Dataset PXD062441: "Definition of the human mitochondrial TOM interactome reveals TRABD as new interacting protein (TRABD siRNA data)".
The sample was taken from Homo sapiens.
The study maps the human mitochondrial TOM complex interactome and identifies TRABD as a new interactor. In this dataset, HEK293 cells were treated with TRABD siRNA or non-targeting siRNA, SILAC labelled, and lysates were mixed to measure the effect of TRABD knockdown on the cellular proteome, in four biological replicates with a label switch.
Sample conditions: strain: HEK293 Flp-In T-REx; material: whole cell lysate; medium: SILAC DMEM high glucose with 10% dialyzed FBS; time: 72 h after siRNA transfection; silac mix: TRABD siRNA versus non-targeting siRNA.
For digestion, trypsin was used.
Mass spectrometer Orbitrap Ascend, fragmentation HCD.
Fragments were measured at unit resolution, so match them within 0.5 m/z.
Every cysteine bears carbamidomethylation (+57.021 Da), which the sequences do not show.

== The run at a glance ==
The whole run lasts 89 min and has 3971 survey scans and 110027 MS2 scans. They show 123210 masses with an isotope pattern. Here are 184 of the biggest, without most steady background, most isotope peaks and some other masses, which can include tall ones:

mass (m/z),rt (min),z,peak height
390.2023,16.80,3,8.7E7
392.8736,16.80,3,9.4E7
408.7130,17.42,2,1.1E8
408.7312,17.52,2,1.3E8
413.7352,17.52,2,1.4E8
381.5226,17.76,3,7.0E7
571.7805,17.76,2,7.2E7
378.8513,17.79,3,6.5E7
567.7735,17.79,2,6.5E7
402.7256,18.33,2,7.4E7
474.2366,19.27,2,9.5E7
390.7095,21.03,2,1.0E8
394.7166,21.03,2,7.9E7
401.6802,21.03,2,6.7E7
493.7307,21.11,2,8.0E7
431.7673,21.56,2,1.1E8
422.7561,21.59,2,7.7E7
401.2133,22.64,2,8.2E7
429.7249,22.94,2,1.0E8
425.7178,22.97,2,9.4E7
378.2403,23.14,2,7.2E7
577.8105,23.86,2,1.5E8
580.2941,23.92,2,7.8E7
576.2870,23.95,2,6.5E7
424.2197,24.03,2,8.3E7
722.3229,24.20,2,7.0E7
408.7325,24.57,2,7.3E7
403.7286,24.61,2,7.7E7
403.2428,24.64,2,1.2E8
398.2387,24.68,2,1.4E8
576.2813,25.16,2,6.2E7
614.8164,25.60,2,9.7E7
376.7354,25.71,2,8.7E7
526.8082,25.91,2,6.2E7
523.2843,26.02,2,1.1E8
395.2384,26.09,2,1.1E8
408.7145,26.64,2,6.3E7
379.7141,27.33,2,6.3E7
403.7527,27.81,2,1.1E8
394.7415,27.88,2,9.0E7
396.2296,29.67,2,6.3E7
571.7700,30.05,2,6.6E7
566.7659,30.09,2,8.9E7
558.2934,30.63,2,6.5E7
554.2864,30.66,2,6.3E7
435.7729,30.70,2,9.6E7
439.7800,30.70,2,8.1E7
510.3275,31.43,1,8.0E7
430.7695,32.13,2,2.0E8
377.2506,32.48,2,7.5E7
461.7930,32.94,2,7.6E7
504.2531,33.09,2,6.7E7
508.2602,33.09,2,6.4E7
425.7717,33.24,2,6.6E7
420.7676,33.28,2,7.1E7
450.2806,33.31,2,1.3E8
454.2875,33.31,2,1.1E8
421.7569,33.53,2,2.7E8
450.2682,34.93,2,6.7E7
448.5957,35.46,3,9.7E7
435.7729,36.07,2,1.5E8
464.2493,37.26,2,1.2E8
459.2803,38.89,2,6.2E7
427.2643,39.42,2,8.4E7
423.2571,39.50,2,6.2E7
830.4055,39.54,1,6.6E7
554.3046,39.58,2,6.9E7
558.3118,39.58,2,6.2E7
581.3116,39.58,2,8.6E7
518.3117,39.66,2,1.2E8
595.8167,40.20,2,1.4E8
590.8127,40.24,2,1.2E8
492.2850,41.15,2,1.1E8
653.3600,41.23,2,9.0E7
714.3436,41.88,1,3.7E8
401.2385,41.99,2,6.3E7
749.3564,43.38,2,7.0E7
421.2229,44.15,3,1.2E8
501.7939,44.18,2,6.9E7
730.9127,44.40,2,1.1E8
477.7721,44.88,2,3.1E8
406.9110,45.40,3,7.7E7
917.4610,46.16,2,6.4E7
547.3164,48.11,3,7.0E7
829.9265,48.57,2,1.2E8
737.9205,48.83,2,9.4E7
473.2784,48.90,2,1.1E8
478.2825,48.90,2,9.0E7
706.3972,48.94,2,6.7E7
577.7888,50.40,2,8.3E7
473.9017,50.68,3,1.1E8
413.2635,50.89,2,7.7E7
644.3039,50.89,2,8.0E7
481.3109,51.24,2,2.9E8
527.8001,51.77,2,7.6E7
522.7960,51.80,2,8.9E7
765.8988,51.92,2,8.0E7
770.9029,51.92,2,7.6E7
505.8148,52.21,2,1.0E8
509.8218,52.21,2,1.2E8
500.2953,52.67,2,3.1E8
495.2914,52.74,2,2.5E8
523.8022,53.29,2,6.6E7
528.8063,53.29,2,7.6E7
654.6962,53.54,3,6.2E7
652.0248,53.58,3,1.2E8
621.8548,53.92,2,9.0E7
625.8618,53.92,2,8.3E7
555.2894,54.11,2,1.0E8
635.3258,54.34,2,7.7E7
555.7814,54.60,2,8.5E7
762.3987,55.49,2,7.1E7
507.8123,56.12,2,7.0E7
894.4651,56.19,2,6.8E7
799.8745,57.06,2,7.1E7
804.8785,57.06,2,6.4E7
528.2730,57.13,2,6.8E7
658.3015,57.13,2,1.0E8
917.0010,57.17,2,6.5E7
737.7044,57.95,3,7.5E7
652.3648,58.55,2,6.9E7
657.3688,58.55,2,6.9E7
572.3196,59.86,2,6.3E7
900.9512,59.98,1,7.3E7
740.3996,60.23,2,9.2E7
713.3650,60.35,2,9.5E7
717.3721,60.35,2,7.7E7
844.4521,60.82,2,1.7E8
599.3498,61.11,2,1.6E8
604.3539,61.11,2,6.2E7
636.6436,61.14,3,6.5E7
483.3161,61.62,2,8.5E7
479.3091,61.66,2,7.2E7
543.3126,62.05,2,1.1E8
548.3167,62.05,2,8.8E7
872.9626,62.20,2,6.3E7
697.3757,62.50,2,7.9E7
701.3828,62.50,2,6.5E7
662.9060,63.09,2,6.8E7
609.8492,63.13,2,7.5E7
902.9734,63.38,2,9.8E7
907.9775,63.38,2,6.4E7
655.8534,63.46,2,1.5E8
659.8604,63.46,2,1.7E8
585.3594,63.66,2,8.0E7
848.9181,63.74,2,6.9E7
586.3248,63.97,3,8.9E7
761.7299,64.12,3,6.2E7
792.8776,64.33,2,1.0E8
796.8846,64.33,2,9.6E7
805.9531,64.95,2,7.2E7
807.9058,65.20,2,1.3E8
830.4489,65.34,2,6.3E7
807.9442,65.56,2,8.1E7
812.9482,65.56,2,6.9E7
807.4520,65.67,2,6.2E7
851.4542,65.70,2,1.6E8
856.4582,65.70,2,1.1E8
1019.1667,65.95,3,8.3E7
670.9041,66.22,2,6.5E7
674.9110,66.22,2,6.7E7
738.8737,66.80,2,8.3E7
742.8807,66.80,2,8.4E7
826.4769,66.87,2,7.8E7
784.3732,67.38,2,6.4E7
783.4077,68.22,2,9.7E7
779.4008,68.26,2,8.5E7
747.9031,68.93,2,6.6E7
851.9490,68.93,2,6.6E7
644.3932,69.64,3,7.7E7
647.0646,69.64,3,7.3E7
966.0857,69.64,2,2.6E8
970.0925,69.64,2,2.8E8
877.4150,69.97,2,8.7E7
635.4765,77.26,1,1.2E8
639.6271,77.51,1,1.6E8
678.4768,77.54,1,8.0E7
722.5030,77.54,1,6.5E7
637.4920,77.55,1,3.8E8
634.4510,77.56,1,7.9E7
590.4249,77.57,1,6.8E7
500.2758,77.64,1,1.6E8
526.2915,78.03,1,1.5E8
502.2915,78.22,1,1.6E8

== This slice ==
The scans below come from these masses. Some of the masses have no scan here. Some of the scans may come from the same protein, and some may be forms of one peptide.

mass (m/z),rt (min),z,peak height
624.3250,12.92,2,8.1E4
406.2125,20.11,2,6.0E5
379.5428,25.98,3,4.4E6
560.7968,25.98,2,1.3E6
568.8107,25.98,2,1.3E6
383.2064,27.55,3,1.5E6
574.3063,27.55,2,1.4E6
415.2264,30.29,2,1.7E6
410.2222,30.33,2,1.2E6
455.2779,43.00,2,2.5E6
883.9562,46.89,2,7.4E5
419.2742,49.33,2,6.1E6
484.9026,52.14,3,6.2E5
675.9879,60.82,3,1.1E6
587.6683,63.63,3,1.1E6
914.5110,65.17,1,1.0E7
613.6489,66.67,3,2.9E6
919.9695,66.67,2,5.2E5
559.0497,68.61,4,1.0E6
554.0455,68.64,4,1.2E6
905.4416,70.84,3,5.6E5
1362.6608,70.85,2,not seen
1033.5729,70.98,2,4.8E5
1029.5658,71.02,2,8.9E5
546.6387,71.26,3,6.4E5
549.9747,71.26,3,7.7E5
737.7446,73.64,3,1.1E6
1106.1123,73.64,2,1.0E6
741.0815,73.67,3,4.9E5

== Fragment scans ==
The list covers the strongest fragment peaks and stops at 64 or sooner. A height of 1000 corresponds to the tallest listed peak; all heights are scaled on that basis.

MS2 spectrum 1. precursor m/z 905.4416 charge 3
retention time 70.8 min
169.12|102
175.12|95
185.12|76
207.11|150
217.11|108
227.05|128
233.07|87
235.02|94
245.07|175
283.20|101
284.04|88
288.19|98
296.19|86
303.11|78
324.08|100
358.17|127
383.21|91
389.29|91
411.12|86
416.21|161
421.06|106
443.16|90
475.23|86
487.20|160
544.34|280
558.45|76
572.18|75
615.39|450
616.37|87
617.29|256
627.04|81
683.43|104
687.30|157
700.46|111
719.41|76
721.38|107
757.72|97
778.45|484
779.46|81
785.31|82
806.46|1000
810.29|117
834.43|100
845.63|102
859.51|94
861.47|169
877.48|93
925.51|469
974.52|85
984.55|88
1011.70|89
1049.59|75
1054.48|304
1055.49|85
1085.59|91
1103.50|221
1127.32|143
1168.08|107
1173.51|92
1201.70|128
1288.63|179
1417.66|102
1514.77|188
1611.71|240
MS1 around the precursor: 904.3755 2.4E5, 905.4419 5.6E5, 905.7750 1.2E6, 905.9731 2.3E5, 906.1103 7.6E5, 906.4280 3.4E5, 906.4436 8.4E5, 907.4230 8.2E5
What it could be:
  YAGEPVPFIEPPESFEFYAQQLR - 99%
Protein: Leucine-rich PPR motif-containing protein, mitochondrial (LRPPRC, P42704)
Fragment annotation: [(175.12, "y1"), (207.11, "a2"), (217.11, "b2-H2O"), (235.02, "b2"), (288.19, "y2"), (416.21, "y3"), (421.06, "b4"), (544.34, "y4"), (615.39, "y5"), (616.37, "y5 iso1"), (617.29, "b6"), (700.46, "y11-H2O 2+"), (757.72, "b14 2+ or y12 2+"), (778.45, "y6"), (779.46, "y6 iso1"), (806.46, "y13 2+"), (861.47, "b8"), (925.51, "y7"), (974.52, "b9"), (1049.59, "y17 2+"), (1054.48, "y8"), (1055.49, "y8 iso1"), (1085.59, "b10-H2O"), (1103.50, "b10"), (1201.70, "y9"), (1288.63, "y10"), (1417.66, "y11"), (1514.77, "y12"), (1611.71, "y13")]

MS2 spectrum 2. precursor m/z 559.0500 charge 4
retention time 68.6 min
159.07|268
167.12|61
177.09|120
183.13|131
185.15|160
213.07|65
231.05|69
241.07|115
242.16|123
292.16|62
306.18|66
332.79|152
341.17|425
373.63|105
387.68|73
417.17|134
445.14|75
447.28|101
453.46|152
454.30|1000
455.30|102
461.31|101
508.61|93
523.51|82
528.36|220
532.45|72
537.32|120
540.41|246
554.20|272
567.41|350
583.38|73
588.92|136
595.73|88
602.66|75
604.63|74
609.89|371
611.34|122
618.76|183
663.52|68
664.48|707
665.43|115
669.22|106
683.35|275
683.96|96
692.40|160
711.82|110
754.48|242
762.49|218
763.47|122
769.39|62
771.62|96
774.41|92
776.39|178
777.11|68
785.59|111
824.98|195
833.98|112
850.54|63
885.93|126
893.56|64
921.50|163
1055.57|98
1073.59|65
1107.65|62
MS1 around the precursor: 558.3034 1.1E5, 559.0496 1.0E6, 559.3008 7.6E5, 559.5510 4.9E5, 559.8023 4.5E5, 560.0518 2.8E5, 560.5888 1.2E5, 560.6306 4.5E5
What it could be:
  EEGFPIR(+10.01)PHYFWPLLVGR(+10.01) - 99%
Protein: Leucine-rich PPR motif-containing protein, mitochondrial (LRPPRC, P42704)
Fragment annotation: [(159.07, "immonium W"), (167.12, "y1-H2O"), (185.15, "y1"), (231.05, "a2"), (241.07, "b2-H2O"), (242.16, "y2"), (332.79, "y6 2+"), (341.17, "y3"), (445.14, "b4-H2O"), (454.30, "y4"), (455.30, "y4 iso1"), (528.36, "b9-H2O 2+"), (537.32, "b9 2+"), (567.41, "y5"), (609.89, "b10-H2O 2+"), (618.76, "b10 2+"), (664.48, "y6"), (665.43, "y6 iso1"), (683.35, "b11-H2O 2+"), (692.40, "b11 2+"), (776.39, "b12-H2O 2+"), (785.59, "b12 2+"), (824.98, "b13-H2O 2+"), (833.98, "b13 2+"), (850.54, "y7"), (885.93, "y14 2+"), (1055.57, "b9-H2O"), (1073.59, "b9")]

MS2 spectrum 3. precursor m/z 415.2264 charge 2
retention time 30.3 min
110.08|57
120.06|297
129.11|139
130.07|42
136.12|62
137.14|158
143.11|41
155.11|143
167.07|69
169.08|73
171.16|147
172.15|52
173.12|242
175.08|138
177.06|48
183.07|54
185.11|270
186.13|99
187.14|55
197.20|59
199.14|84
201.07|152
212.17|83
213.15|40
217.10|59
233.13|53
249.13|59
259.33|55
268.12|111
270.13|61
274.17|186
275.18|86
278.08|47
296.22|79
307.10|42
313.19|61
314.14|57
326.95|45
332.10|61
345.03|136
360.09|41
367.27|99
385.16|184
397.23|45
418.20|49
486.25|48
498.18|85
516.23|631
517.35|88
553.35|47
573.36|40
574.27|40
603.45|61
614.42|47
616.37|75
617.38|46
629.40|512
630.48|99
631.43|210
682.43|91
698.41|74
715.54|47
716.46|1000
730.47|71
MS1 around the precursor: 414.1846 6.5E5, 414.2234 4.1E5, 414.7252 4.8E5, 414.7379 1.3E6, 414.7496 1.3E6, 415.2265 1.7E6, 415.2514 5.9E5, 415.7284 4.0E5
What it could be:
  ISIMAER(+10.01) - 99%
Protein: Leucine-rich PPR motif-containing protein, mitochondrial (LRPPRC, P42704)
Fragment annotation: [(167.07, "y1-H2O"), (173.12, "a2"), (183.07, "b2-H2O"), (185.11, "y1"), (201.07, "b2"), (367.27, "y3-H2O"), (385.16, "y3"), (498.18, "y4-H2O or b5-H2O"), (516.23, "y4"), (517.35, "y4 iso1"), (629.40, "y5"), (630.48, "y5 iso1"), (698.41, "y6-H2O"), (716.46, "y6")]

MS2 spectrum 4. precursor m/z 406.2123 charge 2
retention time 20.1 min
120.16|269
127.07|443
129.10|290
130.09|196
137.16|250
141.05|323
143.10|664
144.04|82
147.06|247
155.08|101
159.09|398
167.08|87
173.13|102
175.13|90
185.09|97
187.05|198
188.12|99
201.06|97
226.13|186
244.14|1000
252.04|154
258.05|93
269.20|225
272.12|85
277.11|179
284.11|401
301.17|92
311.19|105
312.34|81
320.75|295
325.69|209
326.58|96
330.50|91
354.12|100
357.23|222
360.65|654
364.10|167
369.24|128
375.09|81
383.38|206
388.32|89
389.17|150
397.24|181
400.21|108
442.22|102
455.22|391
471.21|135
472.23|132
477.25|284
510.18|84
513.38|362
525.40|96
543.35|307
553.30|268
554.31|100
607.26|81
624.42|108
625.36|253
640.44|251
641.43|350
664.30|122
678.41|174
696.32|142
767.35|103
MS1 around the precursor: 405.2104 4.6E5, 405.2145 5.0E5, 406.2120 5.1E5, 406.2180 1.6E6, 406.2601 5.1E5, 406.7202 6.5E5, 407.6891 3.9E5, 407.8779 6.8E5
What it could be:
  ADAVWNK(+8.01) - 99%
Protein: Leucine-rich PPR motif-containing protein, mitochondrial (LRPPRC, P42704)
Fragment annotation: [(137.16, "y1-H2O"), (155.08, "y1"), (187.05, "b2"), (258.05, "b3"), (269.20, "y2"), (357.23, "b4"), (397.24, "p-H2O 2+"), (455.22, "y3"), (543.35, "b5"), (554.31, "y4"), (625.36, "y5")]

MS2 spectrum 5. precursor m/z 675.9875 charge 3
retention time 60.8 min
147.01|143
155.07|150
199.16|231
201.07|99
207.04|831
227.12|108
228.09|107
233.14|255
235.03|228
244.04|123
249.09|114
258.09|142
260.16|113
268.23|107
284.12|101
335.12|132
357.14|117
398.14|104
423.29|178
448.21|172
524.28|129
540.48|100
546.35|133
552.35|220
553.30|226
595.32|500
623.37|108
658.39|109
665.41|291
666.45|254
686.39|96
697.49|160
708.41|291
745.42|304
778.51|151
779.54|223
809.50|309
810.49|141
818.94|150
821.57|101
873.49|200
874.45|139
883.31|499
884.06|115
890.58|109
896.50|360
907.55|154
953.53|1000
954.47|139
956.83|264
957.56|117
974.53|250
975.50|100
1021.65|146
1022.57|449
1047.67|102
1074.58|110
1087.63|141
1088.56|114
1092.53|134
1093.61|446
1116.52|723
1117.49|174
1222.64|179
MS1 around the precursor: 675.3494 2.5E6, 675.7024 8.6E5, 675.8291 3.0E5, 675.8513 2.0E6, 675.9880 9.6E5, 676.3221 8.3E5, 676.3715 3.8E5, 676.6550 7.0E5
What it could be:
  LFECDR(+10.01)DQMYYNLLK(+8.01) - 85%
  something else - 15%
Protein: Leucine-rich PPR motif-containing protein, mitochondrial (LRPPRC, P42704)
Fragment annotation: [(155.07, "y1"), (233.14, "a2"), (268.23, "y2"), (658.39, "y5"), (665.41, "b5"), (818.94, "y12 2+"), (821.57, "y6"), (883.31, "y13 2+"), (956.83, "y14 2+"), (1074.58, "b8")]

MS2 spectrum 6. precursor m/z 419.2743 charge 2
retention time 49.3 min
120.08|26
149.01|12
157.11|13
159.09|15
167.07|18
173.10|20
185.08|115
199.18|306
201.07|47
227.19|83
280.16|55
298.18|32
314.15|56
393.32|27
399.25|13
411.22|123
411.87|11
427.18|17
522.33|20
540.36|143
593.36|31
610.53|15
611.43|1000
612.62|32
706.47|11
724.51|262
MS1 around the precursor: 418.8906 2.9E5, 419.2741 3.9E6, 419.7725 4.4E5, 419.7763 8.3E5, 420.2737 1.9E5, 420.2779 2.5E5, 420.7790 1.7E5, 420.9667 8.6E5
What it could be:
  LLAEILR(+10.01) - 50%
  LLAELLR(+10.01) - 50%
Protein: Leucine-rich PPR motif-containing protein, mitochondrial (LRPPRC, P42704) (or a close relative)
Fragment annotation (top candidate): [(167.07, "y1-H2O"), (185.08, "y1"), (199.18, "a2"), (227.19, "b2"), (393.32, "y3-H2O"), (411.22, "y3"), (540.36, "y4 or b5"), (593.36, "y5-H2O"), (611.43, "y5"), (612.62, "y5 iso1"), (706.47, "y6-H2O"), (724.51, "y6")]

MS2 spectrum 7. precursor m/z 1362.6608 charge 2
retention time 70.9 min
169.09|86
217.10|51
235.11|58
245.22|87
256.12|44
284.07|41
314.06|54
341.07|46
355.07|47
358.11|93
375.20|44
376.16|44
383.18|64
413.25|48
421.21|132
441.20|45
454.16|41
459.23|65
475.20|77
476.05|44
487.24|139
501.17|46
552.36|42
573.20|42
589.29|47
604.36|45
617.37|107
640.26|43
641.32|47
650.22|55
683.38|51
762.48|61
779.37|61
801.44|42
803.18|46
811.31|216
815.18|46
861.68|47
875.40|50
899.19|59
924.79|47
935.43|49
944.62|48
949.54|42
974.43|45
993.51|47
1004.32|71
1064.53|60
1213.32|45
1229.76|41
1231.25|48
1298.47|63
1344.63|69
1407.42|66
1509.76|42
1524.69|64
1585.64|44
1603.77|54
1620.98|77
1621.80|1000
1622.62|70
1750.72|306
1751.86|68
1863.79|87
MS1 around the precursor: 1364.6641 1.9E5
Compared with scan 1, this peptide measures about 10.00 Da heavier. Shared peaks include that scan's b2, b4, b6 and b9. Shifted by that mass: scan 1's y7 to 935.43, y8 to 1064.53, y10 to 1298.47, y12 to 1524.69, y13 to 1621.80.
What it could be:
  YAGEPVPFIEPPESFEFYAQQLR(+10.01) - 90%
Protein: Leucine-rich PPR motif-containing protein, mitochondrial (LRPPRC, P42704)
Fragment annotation: [(217.10, "b2-H2O"), (235.11, "b2"), (421.21, "b4"), (589.29, "a6"), (617.37, "b6"), (811.31, "y13 2+"), (935.43, "y7"), (974.43, "b9"), (1064.53, "y8"), (1298.47, "y10"), (1524.69, "y12"), (1603.77, "y13-H2O"), (1621.80, "y13"), (1622.62, "y13 iso1"), (1750.72, "y14"), (1751.86, "y14 iso1"), (1863.79, "y15")]

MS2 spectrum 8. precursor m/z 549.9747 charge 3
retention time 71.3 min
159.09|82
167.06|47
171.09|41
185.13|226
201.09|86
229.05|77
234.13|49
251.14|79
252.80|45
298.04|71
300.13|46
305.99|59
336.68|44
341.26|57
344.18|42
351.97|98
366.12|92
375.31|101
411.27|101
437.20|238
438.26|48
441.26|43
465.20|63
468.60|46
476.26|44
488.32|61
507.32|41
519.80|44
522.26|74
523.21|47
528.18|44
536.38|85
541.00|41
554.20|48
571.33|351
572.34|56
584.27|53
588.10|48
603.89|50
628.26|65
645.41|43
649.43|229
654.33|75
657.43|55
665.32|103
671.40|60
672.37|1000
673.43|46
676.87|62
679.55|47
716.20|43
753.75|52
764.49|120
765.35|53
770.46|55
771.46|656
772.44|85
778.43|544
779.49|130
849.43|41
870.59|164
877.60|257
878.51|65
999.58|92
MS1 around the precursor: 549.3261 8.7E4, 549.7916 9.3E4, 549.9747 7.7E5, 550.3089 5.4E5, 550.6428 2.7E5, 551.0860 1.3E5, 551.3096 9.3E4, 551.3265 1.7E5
What it could be:
  LHDAIVEVVTCLLR(+10.01) - 99%
Protein: Dynamin-1-like protein (DNM1L, O00429)
Fragment annotation: [(185.13, "y1"), (251.14, "b2"), (336.68, "y5 2+"), (366.12, "b3"), (411.27, "y3"), (437.20, "b4"), (438.26, "b4 iso1"), (571.33, "y4"), (572.34, "y4 iso1"), (649.43, "b6"), (654.33, "y5-H2O"), (672.37, "y5"), (673.43, "y5 iso1"), (771.46, "y6"), (772.44, "y6 iso1"), (778.43, "b7"), (779.49, "b7 iso1"), (870.59, "y7"), (877.60, "b8"), (878.51, "b8 iso1"), (999.58, "y8")]

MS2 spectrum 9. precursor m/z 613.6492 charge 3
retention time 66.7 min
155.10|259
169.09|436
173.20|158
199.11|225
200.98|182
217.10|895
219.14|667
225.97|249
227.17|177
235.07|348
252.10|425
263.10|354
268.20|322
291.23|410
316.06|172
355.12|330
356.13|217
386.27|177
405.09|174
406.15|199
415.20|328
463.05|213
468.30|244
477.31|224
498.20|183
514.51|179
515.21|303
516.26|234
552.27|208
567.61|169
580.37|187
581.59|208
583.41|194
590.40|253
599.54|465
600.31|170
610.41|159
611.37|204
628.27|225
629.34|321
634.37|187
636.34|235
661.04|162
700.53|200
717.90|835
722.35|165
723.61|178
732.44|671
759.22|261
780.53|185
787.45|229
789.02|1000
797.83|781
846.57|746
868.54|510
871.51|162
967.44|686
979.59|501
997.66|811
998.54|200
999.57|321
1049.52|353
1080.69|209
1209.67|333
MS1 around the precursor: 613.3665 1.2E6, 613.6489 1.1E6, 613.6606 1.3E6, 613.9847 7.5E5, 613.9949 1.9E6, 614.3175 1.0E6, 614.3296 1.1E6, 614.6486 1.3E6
What it could be:
  LMCPQEIVDYIADK(+8.01)K(+8.01) - 99%
Protein: Acyl carrier protein, mitochondrial (NDUFAB1, O14561)
Fragment annotation: [(155.10, "y1"), (217.10, "a2"), (291.23, "y2"), (405.09, "b3"), (406.15, "y3"), (477.31, "y4"), (590.40, "y5"), (759.22, "b6"), (797.83, "y13 2+"), (868.54, "y7"), (967.44, "y8"), (1080.69, "y9"), (1209.67, "y10")]

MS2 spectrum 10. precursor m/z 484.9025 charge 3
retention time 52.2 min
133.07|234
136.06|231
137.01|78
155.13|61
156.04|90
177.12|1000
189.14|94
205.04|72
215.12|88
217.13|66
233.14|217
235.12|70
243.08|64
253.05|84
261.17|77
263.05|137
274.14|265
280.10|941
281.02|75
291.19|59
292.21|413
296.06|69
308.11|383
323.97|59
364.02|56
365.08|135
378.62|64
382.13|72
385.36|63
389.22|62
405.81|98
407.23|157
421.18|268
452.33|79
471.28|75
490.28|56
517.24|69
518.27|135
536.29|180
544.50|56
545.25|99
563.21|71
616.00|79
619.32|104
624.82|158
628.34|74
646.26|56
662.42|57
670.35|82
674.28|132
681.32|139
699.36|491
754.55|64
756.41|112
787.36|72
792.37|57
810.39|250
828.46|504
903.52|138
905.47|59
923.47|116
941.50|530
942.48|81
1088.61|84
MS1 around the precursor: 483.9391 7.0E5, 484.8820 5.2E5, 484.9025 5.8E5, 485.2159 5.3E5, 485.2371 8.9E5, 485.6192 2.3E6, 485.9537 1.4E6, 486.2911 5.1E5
What it could be:
  ICYIFHETFGR(+10.01) - 85%
  something else - 15%
Protein: Dynamin-1-like protein (DNM1L, O00429)
Fragment annotation: [(136.06, "immonium Y"), (253.05, "y6 3+"), (274.14, "b2"), (378.62, "y6 2+"), (389.22, "y3"), (452.33, "y7 2+"), (490.28, "y4"), (619.32, "y5"), (670.35, "y10 2+"), (756.41, "y6"), (903.52, "y7")]

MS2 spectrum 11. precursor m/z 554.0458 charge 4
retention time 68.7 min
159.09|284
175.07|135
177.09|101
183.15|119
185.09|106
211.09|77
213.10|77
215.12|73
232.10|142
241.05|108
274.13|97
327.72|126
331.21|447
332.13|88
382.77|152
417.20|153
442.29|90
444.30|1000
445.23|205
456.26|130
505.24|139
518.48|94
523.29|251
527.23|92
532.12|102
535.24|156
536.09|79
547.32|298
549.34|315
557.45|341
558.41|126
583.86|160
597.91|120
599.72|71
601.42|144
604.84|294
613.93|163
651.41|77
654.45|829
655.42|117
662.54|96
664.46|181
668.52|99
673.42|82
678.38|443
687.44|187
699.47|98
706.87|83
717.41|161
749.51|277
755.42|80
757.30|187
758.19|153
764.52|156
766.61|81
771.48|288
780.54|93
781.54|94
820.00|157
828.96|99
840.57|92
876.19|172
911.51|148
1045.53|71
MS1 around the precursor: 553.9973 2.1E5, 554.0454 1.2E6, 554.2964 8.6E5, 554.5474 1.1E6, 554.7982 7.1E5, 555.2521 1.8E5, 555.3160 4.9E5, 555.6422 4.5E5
What it could be:
  EEGFPIRPHYFWPLLVGR - 99%
Protein: Leucine-rich PPR motif-containing protein, mitochondrial (LRPPRC, P42704)
Fragment annotation: [(159.09, "immonium W"), (175.07, "y1"), (215.12, "y2-NH3"), (232.10, "y2"), (241.05, "b2-H2O"), (331.21, "y3"), (444.30, "y4"), (557.45, "y5"), (558.41, "y5 iso1"), (613.93, "b10 2+"), (654.45, "y6"), (655.42, "y6 iso1"), (673.42, "b6"), (678.38, "b11-H2O 2+"), (687.44, "b11 2+"), (780.54, "b12 2+"), (828.96, "b13 2+"), (840.57, "y7"), (876.19, "y14 2+"), (1045.53, "b9-H2O")]

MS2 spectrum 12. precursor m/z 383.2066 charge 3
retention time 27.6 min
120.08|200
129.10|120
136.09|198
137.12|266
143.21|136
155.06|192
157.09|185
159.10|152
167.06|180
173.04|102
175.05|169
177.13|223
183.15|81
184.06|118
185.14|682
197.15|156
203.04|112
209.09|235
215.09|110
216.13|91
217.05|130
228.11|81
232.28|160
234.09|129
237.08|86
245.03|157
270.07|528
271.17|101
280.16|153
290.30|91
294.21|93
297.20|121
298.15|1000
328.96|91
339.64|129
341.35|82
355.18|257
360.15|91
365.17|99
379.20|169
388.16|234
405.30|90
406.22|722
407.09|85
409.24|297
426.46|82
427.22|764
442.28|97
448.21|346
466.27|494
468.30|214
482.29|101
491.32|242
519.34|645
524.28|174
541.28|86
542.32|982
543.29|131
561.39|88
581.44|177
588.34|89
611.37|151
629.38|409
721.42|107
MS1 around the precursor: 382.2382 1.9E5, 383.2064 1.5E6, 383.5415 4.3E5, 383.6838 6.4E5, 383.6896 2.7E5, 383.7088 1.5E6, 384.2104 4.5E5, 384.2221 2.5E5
What it could be:
  K(+8.01)PGDLSDELR(+10.01) - 99%
Protein: Splicing factor 3B subunit 2 (SF3B2, Q13435)
Fragment annotation: [(185.14, "y1"), (234.09, "b2"), (298.15, "y2"), (406.22, "b4"), (407.09, "b4 iso1"), (409.24, "y3-H2O"), (427.22, "y3"), (482.29, "b9 2+"), (519.34, "b5"), (524.28, "y4-H2O"), (542.32, "y4"), (543.29, "y4 iso1"), (588.34, "b6-H2O"), (629.38, "y5"), (721.42, "b7")]

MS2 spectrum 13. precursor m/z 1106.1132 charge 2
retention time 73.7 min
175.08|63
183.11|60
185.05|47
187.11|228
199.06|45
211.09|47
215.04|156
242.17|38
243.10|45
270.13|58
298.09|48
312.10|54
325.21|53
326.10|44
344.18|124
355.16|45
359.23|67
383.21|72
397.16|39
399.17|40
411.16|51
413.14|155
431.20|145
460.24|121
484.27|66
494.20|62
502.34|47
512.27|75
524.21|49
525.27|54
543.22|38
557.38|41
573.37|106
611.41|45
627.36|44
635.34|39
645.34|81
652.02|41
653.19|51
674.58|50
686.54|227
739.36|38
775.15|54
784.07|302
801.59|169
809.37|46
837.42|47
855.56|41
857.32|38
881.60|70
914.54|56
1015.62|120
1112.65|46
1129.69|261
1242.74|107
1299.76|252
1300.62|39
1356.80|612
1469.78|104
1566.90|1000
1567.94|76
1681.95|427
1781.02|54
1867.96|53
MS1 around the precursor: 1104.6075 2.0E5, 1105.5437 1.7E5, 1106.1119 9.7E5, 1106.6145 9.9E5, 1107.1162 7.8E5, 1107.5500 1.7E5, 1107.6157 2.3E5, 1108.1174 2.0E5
What it could be:
  TLESVDPLGGLNTIDILTAIR - 99%
Protein: Dynamin-1-like protein (DNM1L, O00429)
Fragment annotation: [(175.08, "y1"), (187.11, "a2"), (215.04, "b2"), (270.13, "y2-H2O"), (344.18, "b3"), (359.23, "y3"), (413.14, "b4-H2O"), (431.20, "b4"), (460.24, "y4"), (502.34, "a5"), (512.27, "b5-H2O"), (573.37, "y5"), (627.36, "b6-H2O"), (645.34, "b6"), (686.54, "y6"), (784.07, "y15 2+"), (801.59, "y7"), (837.42, "b8-H2O"), (855.56, "b8"), (914.54, "y8"), (1015.62, "y9"), (1112.65, "y10-NH3"), (1129.69, "y10"), (1242.74, "y11"), (1299.76, "y12"), (1300.62, "y12 iso1"), (1356.80, "y13"), (1469.78, "y14"), (1566.90, "y15"), (1567.94, "y15 iso1"), (1681.95, "y16"), (1781.02, "y17"), (1867.96, "y18")]

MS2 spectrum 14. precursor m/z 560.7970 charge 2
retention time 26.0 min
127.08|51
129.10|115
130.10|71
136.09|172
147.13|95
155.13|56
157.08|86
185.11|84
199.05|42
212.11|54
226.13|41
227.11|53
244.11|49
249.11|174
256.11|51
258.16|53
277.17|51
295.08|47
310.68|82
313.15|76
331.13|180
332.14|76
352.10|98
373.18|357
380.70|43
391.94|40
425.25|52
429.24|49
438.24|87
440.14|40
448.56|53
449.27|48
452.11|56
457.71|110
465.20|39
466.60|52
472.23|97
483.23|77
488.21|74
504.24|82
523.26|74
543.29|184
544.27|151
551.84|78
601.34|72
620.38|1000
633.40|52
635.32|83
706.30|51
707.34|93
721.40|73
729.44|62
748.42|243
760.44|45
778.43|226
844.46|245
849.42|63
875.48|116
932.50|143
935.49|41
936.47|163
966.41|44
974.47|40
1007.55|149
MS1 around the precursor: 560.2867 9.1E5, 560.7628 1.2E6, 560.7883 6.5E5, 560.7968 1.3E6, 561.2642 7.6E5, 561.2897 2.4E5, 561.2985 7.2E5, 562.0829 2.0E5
What it could be:
  LYDKIDPEK - 99%
Protein: Acyl carrier protein, mitochondrial (NDUFAB1, O14561)
Fragment annotation: [(129.10, "y1-H2O"), (136.09, "immonium Y"), (147.13, "y1"), (249.11, "a2"), (258.16, "y2-H2O"), (277.17, "b2"), (373.18, "y3"), (488.21, "y4"), (504.24, "y8 2+"), (551.84, "p-H2O 2+"), (601.34, "y5"), (633.40, "b5"), (729.44, "y6"), (748.42, "b6"), (844.46, "y7"), (974.47, "b8"), (1007.55, "y8")]

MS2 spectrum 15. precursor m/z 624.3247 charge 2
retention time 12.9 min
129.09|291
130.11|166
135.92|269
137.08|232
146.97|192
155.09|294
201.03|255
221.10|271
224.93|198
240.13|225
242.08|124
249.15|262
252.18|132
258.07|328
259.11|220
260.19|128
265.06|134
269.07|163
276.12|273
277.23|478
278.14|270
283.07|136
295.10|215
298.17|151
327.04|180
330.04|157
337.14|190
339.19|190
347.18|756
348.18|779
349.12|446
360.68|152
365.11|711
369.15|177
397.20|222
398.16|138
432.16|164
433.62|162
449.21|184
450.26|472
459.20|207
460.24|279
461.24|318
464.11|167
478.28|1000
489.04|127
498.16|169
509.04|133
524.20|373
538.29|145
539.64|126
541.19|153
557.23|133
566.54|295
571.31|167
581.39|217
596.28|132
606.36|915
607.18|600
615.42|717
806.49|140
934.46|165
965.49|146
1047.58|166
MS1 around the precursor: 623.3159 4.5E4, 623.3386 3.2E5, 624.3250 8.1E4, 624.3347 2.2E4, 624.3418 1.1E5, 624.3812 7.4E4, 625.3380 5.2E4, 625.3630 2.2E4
What it could be:
  EALQEK(+8.01)EEQK(+8.01) - 80%
  something else - 20%
Protein: Splicing factor 3B subunit 2 (SF3B2, Q13435), if the peptide is right
Fragment annotation: [(155.09, "y1"), (201.03, "b2"), (283.07, "y2"), (339.19, "y5 2+"), (524.20, "y8 2+ or y4-NH3"), (541.19, "y4"), (571.31, "b5"), (615.42, "p-H2O 2+"), (806.49, "y6"), (934.46, "y7"), (965.49, "b8"), (1047.58, "y8")]

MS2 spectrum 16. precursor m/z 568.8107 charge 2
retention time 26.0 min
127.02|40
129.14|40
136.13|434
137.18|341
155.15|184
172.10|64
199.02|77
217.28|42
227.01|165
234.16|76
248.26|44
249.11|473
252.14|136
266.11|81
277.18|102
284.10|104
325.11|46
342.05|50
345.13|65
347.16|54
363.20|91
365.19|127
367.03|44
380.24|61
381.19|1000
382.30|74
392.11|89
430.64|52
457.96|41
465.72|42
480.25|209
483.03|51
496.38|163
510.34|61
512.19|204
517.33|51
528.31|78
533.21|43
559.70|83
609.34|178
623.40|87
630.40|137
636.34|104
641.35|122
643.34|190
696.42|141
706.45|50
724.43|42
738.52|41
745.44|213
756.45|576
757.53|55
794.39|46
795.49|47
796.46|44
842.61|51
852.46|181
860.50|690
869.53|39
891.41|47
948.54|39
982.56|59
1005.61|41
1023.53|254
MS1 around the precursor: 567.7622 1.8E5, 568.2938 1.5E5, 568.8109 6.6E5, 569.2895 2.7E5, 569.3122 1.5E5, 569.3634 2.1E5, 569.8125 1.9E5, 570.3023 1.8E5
Compared with scan 14, this peptide measures about 16.03 Da heavier. The peaks in common include that scan's b2. Shifted by that mass, divided by the ion's charge: that scan's y6 to 745.44, y7 to 860.50, y8 to 1023.53, y8 2+ to 512.19.
What it could be:
  LYDK(+8.01)IDPEK(+8.01) - 99%
Protein: Acyl carrier protein, mitochondrial (NDUFAB1, O14561)
Fragment annotation: [(136.13, "immonium Y"), (155.15, "y1"), (249.11, "a2"), (266.11, "y2-H2O"), (277.18, "b2"), (284.10, "y2"), (363.20, "y3-H2O"), (381.19, "y3"), (382.30, "y3 iso1"), (392.11, "b3"), (496.38, "y4"), (510.34, "b4-H2O"), (512.19, "y8 2+"), (528.31, "b4"), (559.70, "p-H2O 2+"), (609.34, "y5"), (623.40, "b5-H2O"), (641.35, "b5"), (738.52, "b6-H2O"), (745.44, "y6"), (756.45, "b6"), (757.53, "b6 iso1"), (860.50, "y7"), (982.56, "b8"), (1005.61, "y8-H2O"), (1023.53, "y8")]

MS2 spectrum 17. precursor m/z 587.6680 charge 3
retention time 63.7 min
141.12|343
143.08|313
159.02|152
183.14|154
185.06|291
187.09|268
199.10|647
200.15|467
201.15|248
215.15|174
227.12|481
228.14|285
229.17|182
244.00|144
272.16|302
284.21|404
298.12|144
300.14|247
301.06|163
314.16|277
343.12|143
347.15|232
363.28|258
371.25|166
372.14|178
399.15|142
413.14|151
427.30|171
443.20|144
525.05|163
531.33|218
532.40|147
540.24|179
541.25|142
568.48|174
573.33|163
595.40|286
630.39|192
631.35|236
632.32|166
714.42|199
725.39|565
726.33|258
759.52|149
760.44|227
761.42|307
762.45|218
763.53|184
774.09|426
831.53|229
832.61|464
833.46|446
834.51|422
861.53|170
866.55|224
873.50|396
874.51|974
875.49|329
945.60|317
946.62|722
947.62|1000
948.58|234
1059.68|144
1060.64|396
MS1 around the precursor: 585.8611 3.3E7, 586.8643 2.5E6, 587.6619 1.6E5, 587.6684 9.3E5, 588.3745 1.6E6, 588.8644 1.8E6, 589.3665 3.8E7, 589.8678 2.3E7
What it could be:
  LTPLGYHLASLPVDVR(+10.01) - 99%
Protein: Putative ATP-dependent RNA helicase DHX57 (DHX57, Q6P158)
Fragment annotation: [(185.06, "y1"), (187.09, "a2"), (215.15, "b2"), (284.21, "y2"), (399.15, "y3"), (595.40, "y5"), (725.39, "y13 2+"), (774.09, "y14 2+"), (866.55, "y8")]

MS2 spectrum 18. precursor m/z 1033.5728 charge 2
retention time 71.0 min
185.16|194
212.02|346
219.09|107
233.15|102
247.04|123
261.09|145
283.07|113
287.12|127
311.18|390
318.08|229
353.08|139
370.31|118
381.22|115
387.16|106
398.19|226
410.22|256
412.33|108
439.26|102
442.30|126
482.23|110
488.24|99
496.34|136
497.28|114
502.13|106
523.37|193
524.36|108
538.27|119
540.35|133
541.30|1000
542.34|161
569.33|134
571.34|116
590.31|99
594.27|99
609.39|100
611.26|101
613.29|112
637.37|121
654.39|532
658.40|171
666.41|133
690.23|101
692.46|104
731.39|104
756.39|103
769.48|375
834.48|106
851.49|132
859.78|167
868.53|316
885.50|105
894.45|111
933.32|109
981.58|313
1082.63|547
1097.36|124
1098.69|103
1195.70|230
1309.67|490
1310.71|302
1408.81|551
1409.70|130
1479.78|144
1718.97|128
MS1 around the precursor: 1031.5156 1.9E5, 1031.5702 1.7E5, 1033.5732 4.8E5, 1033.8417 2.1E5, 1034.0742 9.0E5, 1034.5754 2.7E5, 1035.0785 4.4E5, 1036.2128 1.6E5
What it could be:
  IFSPNVVNLTLVDLPGMTK(+8.01) - 99%
Protein: Dynamin-1-like protein (DNM1L, O00429)
Fragment annotation: [(233.15, "a2"), (261.09, "b2"), (387.16, "y3"), (523.37, "y5-H2O"), (541.30, "y5"), (637.37, "y6-NH3"), (654.39, "y6"), (658.40, "b6"), (769.48, "y7"), (851.49, "y8-NH3"), (868.53, "y8"), (981.58, "y9"), (1082.63, "y10"), (1195.70, "y11"), (1309.67, "y12"), (1310.71, "y12 iso1"), (1408.81, "y13"), (1409.70, "y13 iso1"), (1718.97, "y16")]

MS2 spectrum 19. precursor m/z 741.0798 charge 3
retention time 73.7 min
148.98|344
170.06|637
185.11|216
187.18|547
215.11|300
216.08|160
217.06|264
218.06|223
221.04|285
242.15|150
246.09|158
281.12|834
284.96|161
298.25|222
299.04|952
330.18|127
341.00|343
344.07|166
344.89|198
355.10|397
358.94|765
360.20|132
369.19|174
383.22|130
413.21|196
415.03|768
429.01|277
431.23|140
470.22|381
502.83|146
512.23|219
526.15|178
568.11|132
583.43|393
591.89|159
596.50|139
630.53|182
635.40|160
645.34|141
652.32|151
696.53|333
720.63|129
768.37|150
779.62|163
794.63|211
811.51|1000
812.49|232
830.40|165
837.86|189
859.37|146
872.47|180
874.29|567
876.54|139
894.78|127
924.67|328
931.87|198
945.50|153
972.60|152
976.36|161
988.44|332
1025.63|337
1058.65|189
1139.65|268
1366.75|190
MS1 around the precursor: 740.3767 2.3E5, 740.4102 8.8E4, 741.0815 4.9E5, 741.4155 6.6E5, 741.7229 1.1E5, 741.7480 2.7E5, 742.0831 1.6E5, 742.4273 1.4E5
Compared with scan 13, the neutral mass is about 10.01 Da heavier. The peaks in common include that scan's b2, b3, b4 and b6. Shifted by that mass: scan 13's y1 to 185.11, y3 to 369.19, y4 to 470.22, y5 to 583.43, y6 to 696.53.
What it could be:
  TLESVDPLGGLNTIDILTAIR(+10.01) - 99%
Protein: Dynamin-1-like protein (DNM1L, O00429)
Fragment annotation: [(185.11, "y1"), (187.18, "a2"), (215.11, "b2"), (298.25, "y2"), (344.07, "b3"), (369.19, "y3"), (413.21, "b4-H2O"), (431.23, "b4"), (470.22, "y4"), (512.23, "b5-H2O"), (583.43, "y5"), (645.34, "b6"), (696.53, "y6"), (811.51, "y7"), (812.49, "y7 iso1"), (876.54, "b17 2+"), (924.67, "y8"), (1025.63, "y9"), (1139.65, "y10"), (1366.75, "y13")]

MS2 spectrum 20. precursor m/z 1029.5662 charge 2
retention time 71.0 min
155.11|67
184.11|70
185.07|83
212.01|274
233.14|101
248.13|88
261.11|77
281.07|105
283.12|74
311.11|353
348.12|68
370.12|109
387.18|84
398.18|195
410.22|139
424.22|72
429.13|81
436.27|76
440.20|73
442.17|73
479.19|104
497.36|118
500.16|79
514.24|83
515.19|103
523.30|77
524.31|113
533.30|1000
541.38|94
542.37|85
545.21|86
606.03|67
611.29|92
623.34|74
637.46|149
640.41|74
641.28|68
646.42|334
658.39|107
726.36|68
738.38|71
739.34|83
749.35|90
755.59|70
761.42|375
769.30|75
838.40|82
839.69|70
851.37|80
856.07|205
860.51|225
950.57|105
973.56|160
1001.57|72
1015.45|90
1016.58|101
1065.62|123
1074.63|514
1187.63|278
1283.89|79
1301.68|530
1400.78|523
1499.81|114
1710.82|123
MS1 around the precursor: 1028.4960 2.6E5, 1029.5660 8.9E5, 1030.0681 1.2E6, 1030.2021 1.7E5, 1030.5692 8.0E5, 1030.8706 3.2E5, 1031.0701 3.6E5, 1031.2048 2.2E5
Compared with scan 18, this peptide measures about 8.01 Da lighter. Shared peaks include that scan's b2 and b6. Moved by the same mass: scan 18's y5 to 533.30, y6 to 646.42, y7 to 761.42, y8 to 860.51, y9 to 973.56.
What it could be:
  IFSPNVVNLTLVDLPGMTK - 99%
Protein: Dynamin-1-like protein (DNM1L, O00429)
Fragment annotation: [(233.14, "a2"), (248.13, "y2"), (261.11, "b2"), (348.12, "b3"), (436.27, "y4"), (515.19, "y5-H2O"), (533.30, "y5"), (541.38, "b5-H2O"), (640.41, "b6-H2O"), (646.42, "y6"), (658.39, "b6"), (739.34, "b7-H2O"), (761.42, "y7"), (856.07, "y16 2+"), (860.51, "y8"), (973.56, "y9"), (1074.63, "y10"), (1187.63, "y11"), (1301.68, "y12"), (1400.78, "y13"), (1499.81, "y14")]

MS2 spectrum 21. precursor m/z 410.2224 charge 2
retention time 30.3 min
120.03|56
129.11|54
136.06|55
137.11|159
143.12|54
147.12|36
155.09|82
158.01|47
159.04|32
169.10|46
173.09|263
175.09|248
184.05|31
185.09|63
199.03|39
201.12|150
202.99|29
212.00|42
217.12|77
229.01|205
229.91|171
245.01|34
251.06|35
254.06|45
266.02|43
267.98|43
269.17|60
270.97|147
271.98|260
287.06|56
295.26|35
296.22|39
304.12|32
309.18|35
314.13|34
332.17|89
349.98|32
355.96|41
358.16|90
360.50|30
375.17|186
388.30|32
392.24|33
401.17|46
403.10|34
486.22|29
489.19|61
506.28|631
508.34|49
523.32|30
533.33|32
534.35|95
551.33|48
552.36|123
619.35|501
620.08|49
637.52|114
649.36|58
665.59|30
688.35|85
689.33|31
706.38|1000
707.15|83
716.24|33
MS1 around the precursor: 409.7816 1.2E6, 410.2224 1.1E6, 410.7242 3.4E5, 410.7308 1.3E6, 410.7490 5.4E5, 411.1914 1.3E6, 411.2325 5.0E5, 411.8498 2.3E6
Against scan 3, the neutral mass is about 10.01 Da lighter. Recurring here: scan 3's b2. Moved by the same mass: scan 3's y1 to 175.09, y3 to 375.17, y4 to 506.28, y5 to 619.35, y6 to 706.38.
What it could be:
  ISIMAER - 99%
Protein: Leucine-rich PPR motif-containing protein, mitochondrial (LRPPRC, P42704)
Fragment annotation: [(173.09, "a2"), (175.09, "y1"), (201.12, "b2"), (296.22, "b3-H2O"), (304.12, "y2"), (314.13, "b3"), (358.16, "y3-NH3"), (375.17, "y3"), (489.19, "y4-NH3"), (506.28, "y4"), (619.35, "y5"), (688.35, "y6-H2O"), (706.38, "y6")]

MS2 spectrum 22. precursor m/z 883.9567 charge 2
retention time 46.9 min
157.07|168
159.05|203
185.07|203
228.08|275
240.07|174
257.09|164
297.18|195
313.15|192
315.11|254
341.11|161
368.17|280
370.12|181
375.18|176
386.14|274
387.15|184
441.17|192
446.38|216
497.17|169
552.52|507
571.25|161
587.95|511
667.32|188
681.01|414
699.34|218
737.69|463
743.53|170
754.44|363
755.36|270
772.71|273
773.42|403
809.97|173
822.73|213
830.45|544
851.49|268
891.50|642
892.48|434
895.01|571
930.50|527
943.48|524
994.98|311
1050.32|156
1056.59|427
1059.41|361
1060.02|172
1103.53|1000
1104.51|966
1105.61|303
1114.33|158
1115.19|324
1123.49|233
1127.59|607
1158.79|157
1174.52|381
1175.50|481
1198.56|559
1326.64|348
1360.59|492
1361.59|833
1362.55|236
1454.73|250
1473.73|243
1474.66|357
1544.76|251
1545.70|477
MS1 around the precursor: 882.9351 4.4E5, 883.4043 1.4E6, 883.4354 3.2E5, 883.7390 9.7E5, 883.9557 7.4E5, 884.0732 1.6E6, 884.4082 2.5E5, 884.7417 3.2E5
What it could be:
  LAQQQAALLMQQEER(+10.01) - 99%
Protein: Splicing factor 3B subunit 2 (SF3B2, Q13435)
Fragment annotation: [(157.07, "a2"), (185.07, "y1 or b2"), (297.18, "y2-NH3"), (313.15, "b3"), (441.17, "b4"), (571.25, "y4"), (699.34, "y5"), (830.45, "y6"), (943.48, "y7"), (1056.59, "y8"), (1127.59, "y9"), (1198.56, "y10"), (1326.64, "y11"), (1454.73, "y12")]

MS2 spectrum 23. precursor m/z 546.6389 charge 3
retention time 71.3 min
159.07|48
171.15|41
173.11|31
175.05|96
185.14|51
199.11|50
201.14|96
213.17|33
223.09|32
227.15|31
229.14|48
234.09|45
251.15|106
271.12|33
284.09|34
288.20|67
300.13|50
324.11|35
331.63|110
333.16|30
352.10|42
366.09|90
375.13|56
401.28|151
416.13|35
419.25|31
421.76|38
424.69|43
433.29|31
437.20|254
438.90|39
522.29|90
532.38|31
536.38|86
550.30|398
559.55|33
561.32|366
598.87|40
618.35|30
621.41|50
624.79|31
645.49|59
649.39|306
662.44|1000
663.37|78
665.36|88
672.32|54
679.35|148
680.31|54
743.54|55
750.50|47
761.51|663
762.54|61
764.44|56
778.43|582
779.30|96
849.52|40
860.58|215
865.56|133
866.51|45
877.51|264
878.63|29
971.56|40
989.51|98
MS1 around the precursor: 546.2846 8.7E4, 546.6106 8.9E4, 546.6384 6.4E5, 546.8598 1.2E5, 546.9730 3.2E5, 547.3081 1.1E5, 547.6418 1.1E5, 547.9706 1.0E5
Compared with scan 8, this peptide measures about 10.01 Da lighter. The peaks in common include scan 8's b2, b3, b4, b6, b7 and b8. Shifted by that mass, divided by the ion's charge: that scan's y1 to 175.05, y3 to 401.28, y4 to 561.32, y5 to 662.44, y5 2+ to 331.63.
What it could be:
  LHDAIVEVVTCLLR - 99%
Protein: Dynamin-1-like protein (DNM1L, O00429)
Fragment annotation: [(175.05, "y1"), (201.14, "y3 2+"), (223.09, "a2"), (251.15, "b2"), (288.20, "y2"), (331.63, "y5 2+"), (366.09, "b3"), (401.28, "y3"), (419.25, "b4-H2O"), (437.20, "b4"), (522.29, "a5"), (532.38, "b5-H2O"), (550.30, "b5"), (561.32, "y4"), (621.41, "a6"), (649.39, "b6"), (662.44, "y5"), (663.37, "y5 iso1"), (761.51, "y6"), (762.54, "y6 iso1"), (778.43, "b7"), (779.30, "b7 iso1"), (860.58, "y7"), (877.51, "b8"), (878.63, "b8 iso1"), (971.56, "y8-H2O"), (989.51, "y8")]

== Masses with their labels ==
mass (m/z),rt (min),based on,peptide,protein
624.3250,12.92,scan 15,EALQEK(+8.01)EEQK(+8.01) (uncertain),"SF3B2, if the peptide is right"
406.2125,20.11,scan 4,ADAVWNK(+8.01),LRPPRC
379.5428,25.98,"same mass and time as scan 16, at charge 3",LYDK(+8.01)IDPEK(+8.01),NDUFAB1
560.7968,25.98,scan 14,LYDKIDPEK,NDUFAB1
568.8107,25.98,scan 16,LYDK(+8.01)IDPEK(+8.01),NDUFAB1
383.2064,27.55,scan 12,K(+8.01)PGDLSDELR(+10.01),SF3B2
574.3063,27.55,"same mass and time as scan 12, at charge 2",K(+8.01)PGDLSDELR(+10.01),SF3B2
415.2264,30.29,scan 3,ISIMAER(+10.01),LRPPRC
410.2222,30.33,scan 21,ISIMAER,LRPPRC
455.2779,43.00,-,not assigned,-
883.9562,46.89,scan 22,LAQQQAALLMQQEER(+10.01),SF3B2
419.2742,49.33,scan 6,LLAEILR(+10.01) (I or L uncertain),LRPPRC (or a close relative)
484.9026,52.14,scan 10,ICYIFHETFGR(+10.01),DNM1L
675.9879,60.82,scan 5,LFECDR(+10.01)DQMYYNLLK(+8.01),LRPPRC
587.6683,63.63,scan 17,LTPLGYHLASLPVDVR(+10.01),DHX57
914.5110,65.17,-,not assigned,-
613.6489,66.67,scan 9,LMCPQEIVDYIADK(+8.01)K(+8.01),NDUFAB1
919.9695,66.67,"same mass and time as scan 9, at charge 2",LMCPQEIVDYIADK(+8.01)K(+8.01),NDUFAB1
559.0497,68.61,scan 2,EEGFPIR(+10.01)PHYFWPLLVGR(+10.01),LRPPRC
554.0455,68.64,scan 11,EEGFPIRPHYFWPLLVGR,LRPPRC
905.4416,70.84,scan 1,YAGEPVPFIEPPESFEFYAQQLR,LRPPRC
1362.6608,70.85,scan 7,YAGEPVPFIEPPESFEFYAQQLR(+10.01),LRPPRC
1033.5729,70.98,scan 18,IFSPNVVNLTLVDLPGMTK(+8.01),DNM1L
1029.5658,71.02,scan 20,IFSPNVVNLTLVDLPGMTK,DNM1L
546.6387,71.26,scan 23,LHDAIVEVVTCLLR,DNM1L
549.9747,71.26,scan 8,LHDAIVEVVTCLLR(+10.01),DNM1L
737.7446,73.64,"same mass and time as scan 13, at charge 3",TLESVDPLGGLNTIDILTAIR,DNM1L
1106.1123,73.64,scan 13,TLESVDPLGGLNTIDILTAIR,DNM1L
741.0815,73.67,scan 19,TLESVDPLGGLNTIDILTAIR(+10.01),DNM1L

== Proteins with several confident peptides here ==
- Scans 1, 2, 3, 4, 5, 6, 7, 11 and 21: 6 peptides of Leucine-rich PPR motif-containing protein, mitochondrial (LRPPRC, P42704). These scans cover residues 432-449, 949-963, 974-980, 995-1001, 1237-1243 and 1365-1387 of its 1394 residues. 1 of the peptides could also come from a close relative.
- Scans 8, 10, 13, 18, 19, 20 and 23: 4 peptides of Dynamin-1-like protein (DNM1L, O00429). These scans cover residues 134-152, 366-397 and 460-473 of its 736 residues.
- Scans 9, 14 and 16: 2 peptides of Acyl carrier protein, mitochondrial (NDUFAB1, O14561). These scans cover residues 89-97 and 138-152 of its 156 residues.
- Scans 12 and 22: 2 peptides of Splicing factor 3B subunit 2 (SF3B2, Q13435). These scans cover residues 149-163 and 605-614 of its 895 residues. Scan 15 may belong here too.